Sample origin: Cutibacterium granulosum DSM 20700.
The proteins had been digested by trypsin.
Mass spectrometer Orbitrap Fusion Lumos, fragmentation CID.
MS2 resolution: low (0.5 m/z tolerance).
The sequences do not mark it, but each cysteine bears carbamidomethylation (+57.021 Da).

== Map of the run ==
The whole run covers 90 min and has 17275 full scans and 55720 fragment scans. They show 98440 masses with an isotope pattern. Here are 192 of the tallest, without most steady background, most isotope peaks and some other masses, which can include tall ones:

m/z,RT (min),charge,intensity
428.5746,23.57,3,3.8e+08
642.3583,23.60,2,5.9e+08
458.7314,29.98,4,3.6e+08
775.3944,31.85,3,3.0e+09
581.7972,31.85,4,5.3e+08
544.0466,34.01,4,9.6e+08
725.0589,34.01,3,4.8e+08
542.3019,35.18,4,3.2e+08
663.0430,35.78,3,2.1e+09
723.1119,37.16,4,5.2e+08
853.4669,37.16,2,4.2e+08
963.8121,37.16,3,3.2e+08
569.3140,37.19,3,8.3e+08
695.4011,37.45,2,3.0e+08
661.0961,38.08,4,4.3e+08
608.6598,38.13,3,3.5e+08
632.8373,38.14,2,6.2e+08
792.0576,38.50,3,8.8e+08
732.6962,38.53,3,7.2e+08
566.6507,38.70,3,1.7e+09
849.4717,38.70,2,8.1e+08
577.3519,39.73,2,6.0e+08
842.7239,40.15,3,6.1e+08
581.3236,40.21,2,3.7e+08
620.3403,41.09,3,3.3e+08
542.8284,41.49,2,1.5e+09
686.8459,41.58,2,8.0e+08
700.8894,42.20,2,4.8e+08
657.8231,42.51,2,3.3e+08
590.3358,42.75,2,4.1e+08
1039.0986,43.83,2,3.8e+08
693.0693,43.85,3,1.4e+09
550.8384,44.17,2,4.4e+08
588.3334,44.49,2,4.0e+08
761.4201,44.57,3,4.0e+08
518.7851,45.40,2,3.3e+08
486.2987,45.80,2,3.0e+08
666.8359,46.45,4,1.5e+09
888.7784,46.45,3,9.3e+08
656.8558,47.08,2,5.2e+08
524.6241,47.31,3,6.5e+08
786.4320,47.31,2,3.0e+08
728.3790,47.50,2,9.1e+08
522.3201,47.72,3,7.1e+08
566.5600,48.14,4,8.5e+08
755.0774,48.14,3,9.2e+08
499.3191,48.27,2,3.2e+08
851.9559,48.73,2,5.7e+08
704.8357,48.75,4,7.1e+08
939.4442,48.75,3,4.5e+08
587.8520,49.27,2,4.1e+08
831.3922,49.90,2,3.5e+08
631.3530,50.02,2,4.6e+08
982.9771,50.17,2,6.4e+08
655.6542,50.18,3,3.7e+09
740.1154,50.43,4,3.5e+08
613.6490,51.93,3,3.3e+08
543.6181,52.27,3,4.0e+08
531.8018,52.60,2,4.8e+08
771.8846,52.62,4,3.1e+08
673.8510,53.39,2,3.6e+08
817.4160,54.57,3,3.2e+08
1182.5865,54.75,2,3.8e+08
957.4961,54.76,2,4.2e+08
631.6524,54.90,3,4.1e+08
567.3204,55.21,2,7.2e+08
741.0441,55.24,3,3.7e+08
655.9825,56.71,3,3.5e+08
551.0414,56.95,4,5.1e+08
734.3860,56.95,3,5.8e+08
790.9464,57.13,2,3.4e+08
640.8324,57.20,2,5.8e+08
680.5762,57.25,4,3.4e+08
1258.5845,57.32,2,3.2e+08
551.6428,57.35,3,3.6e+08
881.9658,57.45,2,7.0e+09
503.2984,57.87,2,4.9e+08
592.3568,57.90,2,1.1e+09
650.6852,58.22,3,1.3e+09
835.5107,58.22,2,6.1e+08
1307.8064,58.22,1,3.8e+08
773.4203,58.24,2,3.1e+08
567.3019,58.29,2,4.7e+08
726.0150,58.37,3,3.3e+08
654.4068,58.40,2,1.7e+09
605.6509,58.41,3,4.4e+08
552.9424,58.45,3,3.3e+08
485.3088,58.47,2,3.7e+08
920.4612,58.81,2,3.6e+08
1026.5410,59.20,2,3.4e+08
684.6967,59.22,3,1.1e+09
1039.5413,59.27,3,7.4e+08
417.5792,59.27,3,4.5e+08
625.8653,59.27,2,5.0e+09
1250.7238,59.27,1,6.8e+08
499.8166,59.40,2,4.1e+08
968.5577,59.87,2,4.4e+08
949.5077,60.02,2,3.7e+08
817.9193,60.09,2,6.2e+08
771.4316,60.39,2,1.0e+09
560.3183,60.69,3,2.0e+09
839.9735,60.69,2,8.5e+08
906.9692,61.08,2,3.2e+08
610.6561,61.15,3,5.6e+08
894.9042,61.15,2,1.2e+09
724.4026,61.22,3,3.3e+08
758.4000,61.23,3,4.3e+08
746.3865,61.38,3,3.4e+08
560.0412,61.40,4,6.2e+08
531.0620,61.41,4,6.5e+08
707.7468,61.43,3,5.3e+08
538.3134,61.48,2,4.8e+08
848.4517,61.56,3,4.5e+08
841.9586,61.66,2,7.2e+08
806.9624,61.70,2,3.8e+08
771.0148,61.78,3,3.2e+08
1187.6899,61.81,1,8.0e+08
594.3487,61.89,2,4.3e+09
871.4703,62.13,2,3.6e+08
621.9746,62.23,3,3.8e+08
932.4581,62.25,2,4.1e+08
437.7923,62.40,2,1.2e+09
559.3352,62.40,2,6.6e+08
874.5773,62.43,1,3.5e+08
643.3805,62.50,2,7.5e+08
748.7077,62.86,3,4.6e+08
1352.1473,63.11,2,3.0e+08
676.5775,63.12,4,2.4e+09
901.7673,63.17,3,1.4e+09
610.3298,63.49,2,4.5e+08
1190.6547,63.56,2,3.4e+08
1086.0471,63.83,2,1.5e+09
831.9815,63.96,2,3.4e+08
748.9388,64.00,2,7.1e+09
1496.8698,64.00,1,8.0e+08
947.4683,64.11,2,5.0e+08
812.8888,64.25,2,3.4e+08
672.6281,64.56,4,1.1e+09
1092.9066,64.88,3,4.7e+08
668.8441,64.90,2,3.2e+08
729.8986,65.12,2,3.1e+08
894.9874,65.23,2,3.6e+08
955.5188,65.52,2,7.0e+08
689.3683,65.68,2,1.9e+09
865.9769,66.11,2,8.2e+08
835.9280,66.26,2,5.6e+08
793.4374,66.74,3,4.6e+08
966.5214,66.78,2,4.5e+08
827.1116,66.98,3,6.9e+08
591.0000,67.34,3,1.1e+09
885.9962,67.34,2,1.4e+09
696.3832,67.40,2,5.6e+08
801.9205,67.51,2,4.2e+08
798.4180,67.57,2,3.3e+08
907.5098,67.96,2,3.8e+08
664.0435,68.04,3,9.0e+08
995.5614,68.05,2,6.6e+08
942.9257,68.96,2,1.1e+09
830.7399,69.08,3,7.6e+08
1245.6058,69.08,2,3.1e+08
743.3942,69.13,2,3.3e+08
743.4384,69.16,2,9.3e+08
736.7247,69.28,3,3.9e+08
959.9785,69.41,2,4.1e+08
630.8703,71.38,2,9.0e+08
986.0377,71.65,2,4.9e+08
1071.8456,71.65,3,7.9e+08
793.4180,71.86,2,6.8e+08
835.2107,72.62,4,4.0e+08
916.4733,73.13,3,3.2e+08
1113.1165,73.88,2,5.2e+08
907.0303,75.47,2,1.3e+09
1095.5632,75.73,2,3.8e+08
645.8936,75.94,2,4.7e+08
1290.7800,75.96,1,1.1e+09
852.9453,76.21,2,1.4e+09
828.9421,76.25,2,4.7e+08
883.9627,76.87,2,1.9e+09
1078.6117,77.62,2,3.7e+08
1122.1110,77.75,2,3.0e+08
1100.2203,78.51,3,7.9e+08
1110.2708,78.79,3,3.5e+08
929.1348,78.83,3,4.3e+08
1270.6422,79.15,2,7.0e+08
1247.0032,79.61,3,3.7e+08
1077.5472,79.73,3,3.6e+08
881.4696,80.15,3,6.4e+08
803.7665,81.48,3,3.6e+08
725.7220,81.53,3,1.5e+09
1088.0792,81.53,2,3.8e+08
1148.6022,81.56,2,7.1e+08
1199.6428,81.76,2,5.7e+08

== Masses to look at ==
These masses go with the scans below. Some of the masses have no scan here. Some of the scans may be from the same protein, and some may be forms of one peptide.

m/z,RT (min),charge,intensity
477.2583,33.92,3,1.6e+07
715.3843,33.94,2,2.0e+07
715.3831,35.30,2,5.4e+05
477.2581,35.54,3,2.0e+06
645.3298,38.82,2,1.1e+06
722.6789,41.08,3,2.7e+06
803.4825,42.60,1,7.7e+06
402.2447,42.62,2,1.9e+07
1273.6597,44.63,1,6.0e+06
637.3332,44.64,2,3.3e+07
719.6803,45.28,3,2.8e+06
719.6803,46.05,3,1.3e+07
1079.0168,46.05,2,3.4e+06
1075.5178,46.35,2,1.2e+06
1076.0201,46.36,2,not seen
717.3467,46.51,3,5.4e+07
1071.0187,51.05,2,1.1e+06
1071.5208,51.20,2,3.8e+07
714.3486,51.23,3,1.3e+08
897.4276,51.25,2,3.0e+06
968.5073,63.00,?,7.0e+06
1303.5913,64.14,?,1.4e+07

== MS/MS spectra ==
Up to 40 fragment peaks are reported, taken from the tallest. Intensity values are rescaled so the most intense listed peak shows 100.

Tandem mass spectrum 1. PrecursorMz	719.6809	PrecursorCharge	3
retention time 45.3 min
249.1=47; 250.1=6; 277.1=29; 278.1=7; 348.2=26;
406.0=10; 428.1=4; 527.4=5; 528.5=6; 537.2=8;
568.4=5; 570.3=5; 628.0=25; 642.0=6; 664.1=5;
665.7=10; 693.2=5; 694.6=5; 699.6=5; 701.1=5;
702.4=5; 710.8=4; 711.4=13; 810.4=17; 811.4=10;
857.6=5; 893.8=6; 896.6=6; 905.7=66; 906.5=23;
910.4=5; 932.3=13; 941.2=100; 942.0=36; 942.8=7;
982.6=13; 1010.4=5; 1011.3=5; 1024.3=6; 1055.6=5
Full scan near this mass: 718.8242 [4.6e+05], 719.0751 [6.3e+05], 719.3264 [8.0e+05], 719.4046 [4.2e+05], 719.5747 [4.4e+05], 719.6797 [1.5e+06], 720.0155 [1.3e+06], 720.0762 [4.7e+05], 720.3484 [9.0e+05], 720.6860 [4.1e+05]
Fragment annotation: a2 at 249.1 | b2 at 277.1 | b3 at 348.2 | y17³⁺ at 628.0 | b13²⁺ or y18³⁺ at 665.7 | y12-H2O²⁺ at 702.4 | y12²⁺ at 711.4 | y6-H2O at 810.4 | y6-H2O+i at 811.4 | y16-H2O²⁺ at 896.6 | y16²⁺ at 905.7 | y17-H2O²⁺ or y17-NH3²⁺ at 932.3 | y17²⁺ at 941.2
Best match: YIAPYAGSAIGQHWM(+15.99)YQGK (very likely)
Protein: ATP synthase subunit alpha (atpA, U1GMK3)

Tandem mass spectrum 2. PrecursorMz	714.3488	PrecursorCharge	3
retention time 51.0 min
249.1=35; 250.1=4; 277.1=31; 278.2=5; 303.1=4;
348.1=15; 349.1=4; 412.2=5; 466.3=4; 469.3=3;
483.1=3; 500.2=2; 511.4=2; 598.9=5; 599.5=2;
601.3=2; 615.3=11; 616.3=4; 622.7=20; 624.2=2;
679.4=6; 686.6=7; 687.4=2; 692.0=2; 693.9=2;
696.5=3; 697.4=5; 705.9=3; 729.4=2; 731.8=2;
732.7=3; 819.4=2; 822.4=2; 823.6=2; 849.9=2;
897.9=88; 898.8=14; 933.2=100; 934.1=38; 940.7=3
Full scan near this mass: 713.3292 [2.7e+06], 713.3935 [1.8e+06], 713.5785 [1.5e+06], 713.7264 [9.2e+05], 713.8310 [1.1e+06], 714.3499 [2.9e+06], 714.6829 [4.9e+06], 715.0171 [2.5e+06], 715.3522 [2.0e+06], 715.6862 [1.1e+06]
Relative to scan 1, the neutral mass is about 16.00 Da lighter. The peaks in common include that scan's b2 and b3. Shifted by that mass, divided by the ion's charge: that scan's y16²⁺ to 897.9, y17²⁺ to 933.2, y17³⁺ to 622.7.
Fragment annotation: a2 at 249.1 | b2 at 277.1 | b3 at 348.1 | y10-H2O²⁺ at 615.3 | y17³⁺ at 622.7 | b6 at 679.4 | y16²⁺ at 897.9 | y17²⁺ at 933.2
Best match: YIAPYAGSAIGQHWMYQGK (very likely)
Protein: ATP synthase subunit alpha (atpA, U1GMK3)

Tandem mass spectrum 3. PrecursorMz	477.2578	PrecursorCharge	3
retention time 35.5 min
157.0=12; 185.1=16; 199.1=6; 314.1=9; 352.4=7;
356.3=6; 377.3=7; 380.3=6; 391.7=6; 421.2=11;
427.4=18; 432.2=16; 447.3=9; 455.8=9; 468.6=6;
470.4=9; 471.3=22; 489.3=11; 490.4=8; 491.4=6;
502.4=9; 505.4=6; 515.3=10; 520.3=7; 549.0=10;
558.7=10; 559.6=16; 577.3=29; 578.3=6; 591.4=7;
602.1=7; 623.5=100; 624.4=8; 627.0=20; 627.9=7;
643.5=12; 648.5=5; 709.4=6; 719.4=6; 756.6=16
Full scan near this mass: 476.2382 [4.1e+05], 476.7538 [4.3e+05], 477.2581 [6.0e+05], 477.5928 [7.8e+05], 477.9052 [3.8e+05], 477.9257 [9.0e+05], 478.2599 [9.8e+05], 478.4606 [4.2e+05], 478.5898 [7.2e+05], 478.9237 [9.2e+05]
Fragment annotation: none made
Best match: unknown

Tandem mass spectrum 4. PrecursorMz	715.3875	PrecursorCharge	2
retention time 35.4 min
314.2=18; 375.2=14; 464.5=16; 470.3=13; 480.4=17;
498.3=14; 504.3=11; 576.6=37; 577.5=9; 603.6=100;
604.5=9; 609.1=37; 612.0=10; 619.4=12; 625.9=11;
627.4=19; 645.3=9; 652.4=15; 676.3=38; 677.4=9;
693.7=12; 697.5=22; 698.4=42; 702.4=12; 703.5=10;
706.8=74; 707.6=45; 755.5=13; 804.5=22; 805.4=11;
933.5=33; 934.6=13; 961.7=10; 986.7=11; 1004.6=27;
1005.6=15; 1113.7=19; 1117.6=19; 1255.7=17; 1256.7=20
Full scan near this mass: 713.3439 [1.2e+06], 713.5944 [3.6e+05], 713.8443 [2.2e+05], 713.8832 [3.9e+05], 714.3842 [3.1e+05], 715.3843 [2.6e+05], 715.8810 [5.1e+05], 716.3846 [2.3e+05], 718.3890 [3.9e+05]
Fragment annotation: none made
Best match: unassigned

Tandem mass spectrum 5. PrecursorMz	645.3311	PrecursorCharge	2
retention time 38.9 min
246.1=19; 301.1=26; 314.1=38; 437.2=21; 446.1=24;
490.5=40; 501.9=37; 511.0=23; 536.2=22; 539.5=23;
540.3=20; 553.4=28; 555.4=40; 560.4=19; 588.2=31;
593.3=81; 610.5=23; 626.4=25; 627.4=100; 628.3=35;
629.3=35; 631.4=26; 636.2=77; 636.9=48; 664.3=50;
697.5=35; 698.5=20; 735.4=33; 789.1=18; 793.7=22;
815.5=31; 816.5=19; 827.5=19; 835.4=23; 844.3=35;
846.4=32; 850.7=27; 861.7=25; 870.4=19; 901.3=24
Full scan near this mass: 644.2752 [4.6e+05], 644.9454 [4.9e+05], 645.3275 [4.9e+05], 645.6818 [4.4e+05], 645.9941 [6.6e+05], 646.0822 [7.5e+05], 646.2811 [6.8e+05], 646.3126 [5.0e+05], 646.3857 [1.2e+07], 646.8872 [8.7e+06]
Fragment annotation: b3 at 314.1 | y3 at 437.2 | y4 at 536.2 | y10²⁺ at 553.4 | b5 at 555.4 | y5 at 593.3 | b6 at 626.4 | precursor-H2O²⁺ at 636.2 | y6 at 664.3 | b7 at 697.5 | b7+i at 698.5 | y7 at 735.4 | b9-H2O at 835.4
Best match: ALEIQAAGVM(+15.99)DR (near certain)
Protein: ATP synthase subunit alpha (atpA, U1GMK3)

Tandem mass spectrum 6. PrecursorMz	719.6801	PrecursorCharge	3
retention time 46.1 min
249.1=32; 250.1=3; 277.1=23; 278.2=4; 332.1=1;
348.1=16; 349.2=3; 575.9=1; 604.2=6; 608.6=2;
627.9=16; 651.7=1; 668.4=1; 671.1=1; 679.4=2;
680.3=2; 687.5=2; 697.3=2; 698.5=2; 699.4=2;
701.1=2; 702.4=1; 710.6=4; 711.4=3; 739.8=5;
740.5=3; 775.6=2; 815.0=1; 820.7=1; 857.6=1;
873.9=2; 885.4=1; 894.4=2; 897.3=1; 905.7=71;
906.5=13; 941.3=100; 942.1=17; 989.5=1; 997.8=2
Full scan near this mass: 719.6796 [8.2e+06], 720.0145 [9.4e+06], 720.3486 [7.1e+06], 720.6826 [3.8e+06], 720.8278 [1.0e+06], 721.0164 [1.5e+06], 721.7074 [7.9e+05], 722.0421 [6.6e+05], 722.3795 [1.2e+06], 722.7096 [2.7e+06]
The same precursor as scan 1. Recurring here: scan 1's b2, b3, y16²⁺, y17²⁺ and y17³⁺.
Fragment annotation: a2 at 249.1 | b2 at 277.1 | b3 at 348.1 | y16³⁺ at 604.2 | y17³⁺ at 627.9 | b6 at 679.4 | y13²⁺ at 739.8 | y14²⁺ at 775.6 | y16²⁺ at 905.7 | y17²⁺ at 941.3
Best match: YIAPYAGSAIGQHWM(+15.99)YQGK (near certain)
Protein: ATP synthase subunit alpha (atpA, U1GMK3)

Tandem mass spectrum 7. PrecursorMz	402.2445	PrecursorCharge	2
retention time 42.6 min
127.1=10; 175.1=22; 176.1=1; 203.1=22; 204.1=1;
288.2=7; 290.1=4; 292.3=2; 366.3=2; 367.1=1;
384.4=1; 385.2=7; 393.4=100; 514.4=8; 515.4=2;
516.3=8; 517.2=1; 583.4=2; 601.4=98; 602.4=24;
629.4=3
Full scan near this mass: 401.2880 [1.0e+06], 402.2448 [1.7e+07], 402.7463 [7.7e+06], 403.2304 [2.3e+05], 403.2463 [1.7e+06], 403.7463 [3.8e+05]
Fragment annotation: y1 at 175.1 | b2 at 203.1 | y2 at 288.2 | b3 at 290.1 | b4-H2O at 385.2 | precursor-H2O²⁺ at 393.4 | y4 at 514.4 | y4+i at 515.4 | b5 at 516.3 | b5+i at 517.2 | y5-H2O at 583.4 | y5 at 601.4 | y5+i at 602.4 | b6 at 629.4
Best match: AMSLLLR (near certain)
Protein: ATP synthase subunit alpha (atpA, U1GMK3)

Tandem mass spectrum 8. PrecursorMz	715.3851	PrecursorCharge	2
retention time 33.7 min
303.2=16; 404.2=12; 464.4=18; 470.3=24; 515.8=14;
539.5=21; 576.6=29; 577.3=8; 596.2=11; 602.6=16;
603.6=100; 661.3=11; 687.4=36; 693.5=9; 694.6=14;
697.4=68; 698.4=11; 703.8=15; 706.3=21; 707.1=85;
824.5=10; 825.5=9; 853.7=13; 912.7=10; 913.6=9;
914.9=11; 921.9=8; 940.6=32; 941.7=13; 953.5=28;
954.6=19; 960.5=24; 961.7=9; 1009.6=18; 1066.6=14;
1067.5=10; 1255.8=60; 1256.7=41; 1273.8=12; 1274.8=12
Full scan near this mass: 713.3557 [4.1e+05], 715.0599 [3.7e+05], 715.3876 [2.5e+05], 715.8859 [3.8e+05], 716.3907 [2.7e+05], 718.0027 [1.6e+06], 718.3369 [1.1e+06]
Fragment annotation: y3-NH3 at 404.2 | b4 at 470.3 | y5 at 577.3 | b6-H2O at 693.5 | precursor-H2O²⁺ at 706.3 | y9 at 960.5 | y9+i at 961.7 | b10 at 1009.6 | b12 at 1255.8 | b12+i at 1256.7 | y12 at 1273.8 | y12+i at 1274.8
Best match: RALEIQAAGVMDR (very likely)
Protein: ATP synthase subunit alpha (atpA, U1GMK3)

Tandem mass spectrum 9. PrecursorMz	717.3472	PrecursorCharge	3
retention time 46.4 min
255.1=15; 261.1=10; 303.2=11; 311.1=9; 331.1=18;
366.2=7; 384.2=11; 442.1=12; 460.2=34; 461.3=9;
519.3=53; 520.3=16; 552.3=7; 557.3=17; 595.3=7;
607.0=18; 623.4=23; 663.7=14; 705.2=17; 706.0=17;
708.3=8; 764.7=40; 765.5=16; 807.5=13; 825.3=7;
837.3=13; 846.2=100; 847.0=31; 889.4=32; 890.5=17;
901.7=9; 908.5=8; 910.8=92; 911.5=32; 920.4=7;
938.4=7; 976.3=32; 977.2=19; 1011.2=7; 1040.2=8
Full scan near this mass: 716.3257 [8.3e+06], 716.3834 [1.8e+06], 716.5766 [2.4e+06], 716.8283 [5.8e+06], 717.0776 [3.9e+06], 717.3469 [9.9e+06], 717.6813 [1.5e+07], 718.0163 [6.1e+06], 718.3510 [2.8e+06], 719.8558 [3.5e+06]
Fragment annotation: a4 at 303.2 | b4 at 331.1 | b5 at 460.2 | b5+i at 461.3 | y5 at 519.3 | y5+i at 520.3 | y11²⁺ at 557.3 | a6 at 595.3 | y12²⁺ at 607.0 | b6 at 623.4 | y13²⁺ at 663.7 | y15²⁺ at 764.7 | b16-H2O²⁺ or b8-H2O at 807.5 | b8 at 825.3 | y16²⁺ at 846.2 | y9 at 889.4 | y9+i at 890.5 | y17-H2O²⁺ at 901.7 | y17²⁺ at 910.8 | b9 at 938.4 | y18²⁺ or y10 at 976.3 | y20²⁺ at 1040.2
Best match: AGAMEYTTIVHSPASDPAGFK (near certain)
Protein: ATP synthase subunit alpha (atpA, U1GMK3)

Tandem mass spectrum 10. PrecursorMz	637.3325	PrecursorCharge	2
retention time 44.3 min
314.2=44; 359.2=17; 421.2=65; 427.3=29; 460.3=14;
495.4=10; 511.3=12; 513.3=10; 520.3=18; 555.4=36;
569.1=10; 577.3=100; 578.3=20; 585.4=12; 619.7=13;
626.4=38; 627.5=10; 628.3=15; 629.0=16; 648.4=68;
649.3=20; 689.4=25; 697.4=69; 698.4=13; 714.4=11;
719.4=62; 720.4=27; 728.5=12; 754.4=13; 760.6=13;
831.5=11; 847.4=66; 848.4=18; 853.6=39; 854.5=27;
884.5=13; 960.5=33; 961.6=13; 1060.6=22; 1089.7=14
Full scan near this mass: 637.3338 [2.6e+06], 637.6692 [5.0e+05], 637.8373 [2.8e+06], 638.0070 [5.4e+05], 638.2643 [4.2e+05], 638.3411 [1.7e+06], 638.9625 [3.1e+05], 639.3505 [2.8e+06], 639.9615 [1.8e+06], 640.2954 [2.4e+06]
Compared with scan 5, the neutral mass is about 16.00 Da lighter. Recurring here: that scan's b3, b5, b6 and b7. Moved by the same mass: that scan's y3 to 421.2, y4 to 520.3, y5 to 577.3, y6 to 648.4, y7 to 719.4.
Fragment annotation: b3 at 314.2 | y3 at 421.2 | b4 at 427.3 | y4 at 520.3 | b5 at 555.4 | y5 at 577.3 | y5+i at 578.3 | b6 at 626.4 | b6+i at 627.5 | precursor-H2O²⁺ at 628.3 | y6 at 648.4 | y6+i at 649.3 | b7 at 697.4 | b7+i at 698.4 | y7 at 719.4 | y7+i at 720.4 | b8 at 754.4 | y8 at 847.4 | y8+i at 848.4 | b9 at 853.6 | b9+i at 854.5 | y9 at 960.5 | y9+i at 961.6 | y10 at 1089.7
Best match: ALEIQAAGVMDR (near certain)
Protein: ATP synthase subunit alpha (atpA, U1GMK3)

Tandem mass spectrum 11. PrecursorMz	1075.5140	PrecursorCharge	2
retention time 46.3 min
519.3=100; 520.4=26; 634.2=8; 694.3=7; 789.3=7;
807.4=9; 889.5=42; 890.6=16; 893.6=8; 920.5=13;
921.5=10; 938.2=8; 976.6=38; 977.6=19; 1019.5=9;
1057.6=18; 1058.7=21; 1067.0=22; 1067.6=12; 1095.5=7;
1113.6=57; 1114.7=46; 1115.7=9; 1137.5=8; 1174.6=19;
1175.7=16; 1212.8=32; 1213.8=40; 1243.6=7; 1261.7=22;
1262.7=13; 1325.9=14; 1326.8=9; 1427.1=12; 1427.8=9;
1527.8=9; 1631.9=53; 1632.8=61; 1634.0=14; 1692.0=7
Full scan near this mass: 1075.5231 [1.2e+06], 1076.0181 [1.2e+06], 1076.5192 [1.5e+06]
Fragment annotation: y5 at 519.3 | y5+i at 520.4 | y6 at 634.2 | b8-H2O at 807.4 | y9 at 889.5 | y9+i at 890.6 | b9-H2O at 920.5 | y10 at 976.6 | y10+i at 977.6 | b10-H2O at 1019.5 | precursor-H2O²⁺ at 1067.0 | y11-H2O at 1095.5 | y11 at 1113.6 | y11+i at 1114.7 | b11 at 1174.6 | b11+i at 1175.7 | y12 at 1212.8 | b12-H2O at 1243.6 | b12 at 1261.7 | b12+i at 1262.7 | y13 at 1325.9 | y13+i at 1326.8 | y14 at 1427.1 | y15 at 1527.8 | b16 at 1631.9 | b16+i at 1632.8
Best match: AGAMEYTTIVHSPASDPAGFK (very likely)
Protein: ATP synthase subunit alpha (atpA, U1GMK3)

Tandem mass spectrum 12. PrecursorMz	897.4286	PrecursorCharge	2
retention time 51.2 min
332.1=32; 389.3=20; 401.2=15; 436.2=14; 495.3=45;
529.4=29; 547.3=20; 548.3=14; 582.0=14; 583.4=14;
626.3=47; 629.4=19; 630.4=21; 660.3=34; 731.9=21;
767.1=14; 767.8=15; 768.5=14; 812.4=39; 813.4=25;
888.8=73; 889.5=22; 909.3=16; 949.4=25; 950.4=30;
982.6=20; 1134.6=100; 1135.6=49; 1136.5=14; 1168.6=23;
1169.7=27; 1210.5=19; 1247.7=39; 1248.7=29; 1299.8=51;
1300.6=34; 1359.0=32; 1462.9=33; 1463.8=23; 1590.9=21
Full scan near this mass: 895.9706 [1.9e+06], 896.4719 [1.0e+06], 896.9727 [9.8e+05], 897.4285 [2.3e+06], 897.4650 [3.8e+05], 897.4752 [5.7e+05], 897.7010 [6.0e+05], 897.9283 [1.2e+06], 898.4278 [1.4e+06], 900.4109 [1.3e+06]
Fragment annotation: y3 or b3 at 332.1 | b4 at 389.3 | y4 at 495.3 | b6-H2O at 529.4 | b6 at 547.3 | y5 at 626.3 | b7 at 660.3 | y13²⁺ or b13²⁺ at 731.9 | y14²⁺ at 767.8 | y6 at 812.4 | y6+i at 813.4 | precursor-H2O²⁺ at 888.8 | y7 at 949.4 | b10 at 982.6 | y9 at 1134.6 | y9+i at 1135.6 | b11 at 1168.6 | y10 at 1247.7 | y10+i at 1248.7 | b12 at 1299.8 | b12+i at 1300.6 | y13 at 1462.9 | y13+i at 1463.8 | b14 at 1590.9
Best match: PYAGSAIGQHWMYQGK (near certain)
Protein: ATP synthase subunit alpha (atpA, U1GMK3)

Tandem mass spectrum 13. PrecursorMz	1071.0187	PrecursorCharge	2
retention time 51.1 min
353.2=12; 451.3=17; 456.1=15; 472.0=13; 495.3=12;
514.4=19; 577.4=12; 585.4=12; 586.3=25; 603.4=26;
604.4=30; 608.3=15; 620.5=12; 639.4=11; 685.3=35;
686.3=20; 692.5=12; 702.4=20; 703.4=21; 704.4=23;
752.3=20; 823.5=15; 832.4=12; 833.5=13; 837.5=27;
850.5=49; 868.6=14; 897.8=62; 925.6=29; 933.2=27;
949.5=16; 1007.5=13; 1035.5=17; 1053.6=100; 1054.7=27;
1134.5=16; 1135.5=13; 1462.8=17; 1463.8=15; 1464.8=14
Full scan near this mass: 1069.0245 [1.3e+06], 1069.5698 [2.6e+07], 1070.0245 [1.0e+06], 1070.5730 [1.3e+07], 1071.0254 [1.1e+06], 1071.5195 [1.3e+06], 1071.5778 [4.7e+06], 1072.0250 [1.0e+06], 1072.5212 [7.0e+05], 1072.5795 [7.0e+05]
Compared with scan 1, this peptide measures about 16.00 Da lighter. Moved by the same mass, divided by the ion's charge: scan 1's y12²⁺ to 703.4, y16²⁺ to 897.8, y17²⁺ to 933.2.
Fragment annotation: y4 at 495.3 | b5 or y5-H2O at 608.3 | y12²⁺ at 703.4 | b8 at 823.5 | y16²⁺ at 897.8 | y17²⁺ at 933.2 | y7 at 949.5 | b10 at 1007.5 | y9 at 1134.5 | y9+i at 1135.5 | y13 at 1462.8 | y13+i at 1463.8
Best match: YIAPYAGSAIGQHWMYQGK (near certain)
Protein: ATP synthase subunit alpha (atpA, U1GMK3)

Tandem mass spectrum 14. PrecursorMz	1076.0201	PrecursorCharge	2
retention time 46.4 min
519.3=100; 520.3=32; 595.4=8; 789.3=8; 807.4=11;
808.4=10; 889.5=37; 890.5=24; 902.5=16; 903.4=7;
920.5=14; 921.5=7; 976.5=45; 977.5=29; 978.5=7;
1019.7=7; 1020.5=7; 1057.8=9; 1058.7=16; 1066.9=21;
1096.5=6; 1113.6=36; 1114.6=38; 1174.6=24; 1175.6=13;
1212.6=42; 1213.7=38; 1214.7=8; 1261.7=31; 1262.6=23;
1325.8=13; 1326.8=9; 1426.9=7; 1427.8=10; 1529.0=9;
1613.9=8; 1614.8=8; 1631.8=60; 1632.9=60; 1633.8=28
Fragment annotation: y5 at 519.3 | y5+i at 520.3 | a6 at 595.4 | b8-H2O at 807.4 | y9 at 889.5 | y9+i at 890.5 | b9-H2O at 920.5 | y10 at 976.5 | y10+i at 977.5 | b10-H2O at 1019.7 | precursor-H2O²⁺ at 1066.9 | y11-NH3 at 1096.5 | y11 at 1113.6 | b11 at 1174.6 | b11+i at 1175.6 | y12 at 1212.6 | y12+i at 1213.7 | b12 at 1261.7 | b12+i at 1262.6 | y13 at 1325.8 | y13+i at 1326.8 | y14 at 1426.9 | b16-H2O at 1613.9 | b16-H2O+i at 1614.8 | b16 at 1631.8 | b16+i at 1632.9
Best match: AGAMEYTTIVHSPASDPAGFK at M+1 (very likely)
Protein: ATP synthase subunit alpha (atpA, U1GMK3)

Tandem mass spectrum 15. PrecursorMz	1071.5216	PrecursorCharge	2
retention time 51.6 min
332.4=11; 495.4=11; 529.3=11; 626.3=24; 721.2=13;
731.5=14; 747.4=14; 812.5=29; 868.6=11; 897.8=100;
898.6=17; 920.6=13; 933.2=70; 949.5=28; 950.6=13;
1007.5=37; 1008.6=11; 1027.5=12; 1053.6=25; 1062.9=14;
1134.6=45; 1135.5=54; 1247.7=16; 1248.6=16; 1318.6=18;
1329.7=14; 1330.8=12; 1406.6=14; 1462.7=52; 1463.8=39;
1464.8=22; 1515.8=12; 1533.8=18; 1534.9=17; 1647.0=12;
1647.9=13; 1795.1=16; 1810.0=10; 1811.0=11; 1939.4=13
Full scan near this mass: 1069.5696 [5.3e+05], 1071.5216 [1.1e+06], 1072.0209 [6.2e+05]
Fragment annotation: y3 at 332.4 | y4 at 495.4 | y5 at 626.3 | y6 at 812.5 | y16²⁺ at 897.8 | y17²⁺ at 933.2 | y7 at 949.5 | y7+i at 950.6 | b10 at 1007.5 | b10+i at 1008.6 | precursor-NH3²⁺ at 1062.9 | y9 at 1134.6 | y10 at 1247.7 | y11 at 1318.6 | b13 at 1329.7 | b13+i at 1330.8 | y13 at 1462.7 | y13+i at 1463.8 | b14 at 1515.8 | y14 at 1533.8 | y14+i at 1534.9 | b15 at 1647.0 | b15+i at 1647.9 | b16 at 1810.0 | b16+i at 1811.0
Best match: YIAPYAGSAIGQHWMYQGK at M+1 (near certain)
Protein: ATP synthase subunit alpha (atpA, U1GMK3)

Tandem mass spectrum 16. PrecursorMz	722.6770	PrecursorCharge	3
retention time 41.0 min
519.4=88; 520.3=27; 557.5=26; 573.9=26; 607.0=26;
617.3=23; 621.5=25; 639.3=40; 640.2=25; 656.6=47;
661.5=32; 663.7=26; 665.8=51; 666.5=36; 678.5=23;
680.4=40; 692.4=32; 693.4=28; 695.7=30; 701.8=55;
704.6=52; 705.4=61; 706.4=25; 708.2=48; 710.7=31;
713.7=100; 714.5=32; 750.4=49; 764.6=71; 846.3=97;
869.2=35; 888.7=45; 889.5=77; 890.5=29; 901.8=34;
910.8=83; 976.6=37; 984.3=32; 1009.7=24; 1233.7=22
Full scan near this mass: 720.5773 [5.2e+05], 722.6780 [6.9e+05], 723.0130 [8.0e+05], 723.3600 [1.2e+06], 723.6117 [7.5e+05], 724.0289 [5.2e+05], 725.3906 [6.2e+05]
Compared with scan 9, this peptide measures about 15.99 Da heavier. The peaks in common include that scan's y5, y9, y11²⁺, y12²⁺, y13²⁺, y15²⁺, y16²⁺ and y17²⁺.
Fragment annotation: y5 at 519.4 | y5+i at 520.3 | y11²⁺ at 557.5 | y12²⁺ at 607.0 | y6-NH3 at 617.3 | b6 or b12²⁺ at 639.3 | y18³⁺ at 656.6 | y13²⁺ at 663.7 | y19³⁺ at 680.4 | y15²⁺ at 764.6 | y16²⁺ at 846.3 | y9 at 889.5 | y9+i at 890.5 | y17²⁺ at 910.8 | y10 at 976.6 | y18²⁺ at 984.3
Best match: AGAM(+15.99)EYTTIVHSPASDPAGFK (near certain)
Protein: ATP synthase subunit alpha (atpA, U1GMK3)

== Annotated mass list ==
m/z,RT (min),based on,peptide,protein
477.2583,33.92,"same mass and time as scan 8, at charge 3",RALEIQAAGVMDR,atpA
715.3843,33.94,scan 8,RALEIQAAGVMDR,atpA
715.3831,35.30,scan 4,not assigned,-
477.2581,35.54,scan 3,not assigned,-
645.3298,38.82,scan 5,ALEIQAAGVM(+15.99)DR,atpA
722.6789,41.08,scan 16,AGAM(+15.99)EYTTIVHSPASDPAGFK,atpA
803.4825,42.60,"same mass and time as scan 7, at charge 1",AMSLLLR,atpA
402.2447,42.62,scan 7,AMSLLLR,atpA
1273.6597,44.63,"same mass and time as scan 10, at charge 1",ALEIQAAGVMDR,atpA
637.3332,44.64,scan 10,ALEIQAAGVMDR,atpA
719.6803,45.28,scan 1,YIAPYAGSAIGQHWM(+15.99)YQGK,atpA
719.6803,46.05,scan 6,YIAPYAGSAIGQHWM(+15.99)YQGK,atpA
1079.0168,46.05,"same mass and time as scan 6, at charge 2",YIAPYAGSAIGQHWM(+15.99)YQGK,atpA
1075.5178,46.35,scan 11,AGAMEYTTIVHSPASDPAGFK,atpA
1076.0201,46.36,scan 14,AGAMEYTTIVHSPASDPAGFK at M+1,atpA
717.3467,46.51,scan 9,AGAMEYTTIVHSPASDPAGFK,atpA
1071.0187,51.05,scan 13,YIAPYAGSAIGQHWMYQGK,atpA
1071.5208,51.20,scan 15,YIAPYAGSAIGQHWMYQGK at M+1,atpA
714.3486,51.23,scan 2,YIAPYAGSAIGQHWMYQGK,atpA
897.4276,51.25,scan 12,PYAGSAIGQHWMYQGK,atpA
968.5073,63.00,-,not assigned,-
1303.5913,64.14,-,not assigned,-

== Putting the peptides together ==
- Scans 1, 2, 5, 6, 7, 8, 9, 10, 11, 12, 13, 14, 15 and 16: 6 peptides of ATP synthase subunit alpha (atpA, U1GMK3). These scans cover residues 132-144, 228-267 and 285-291 of its 545 residues.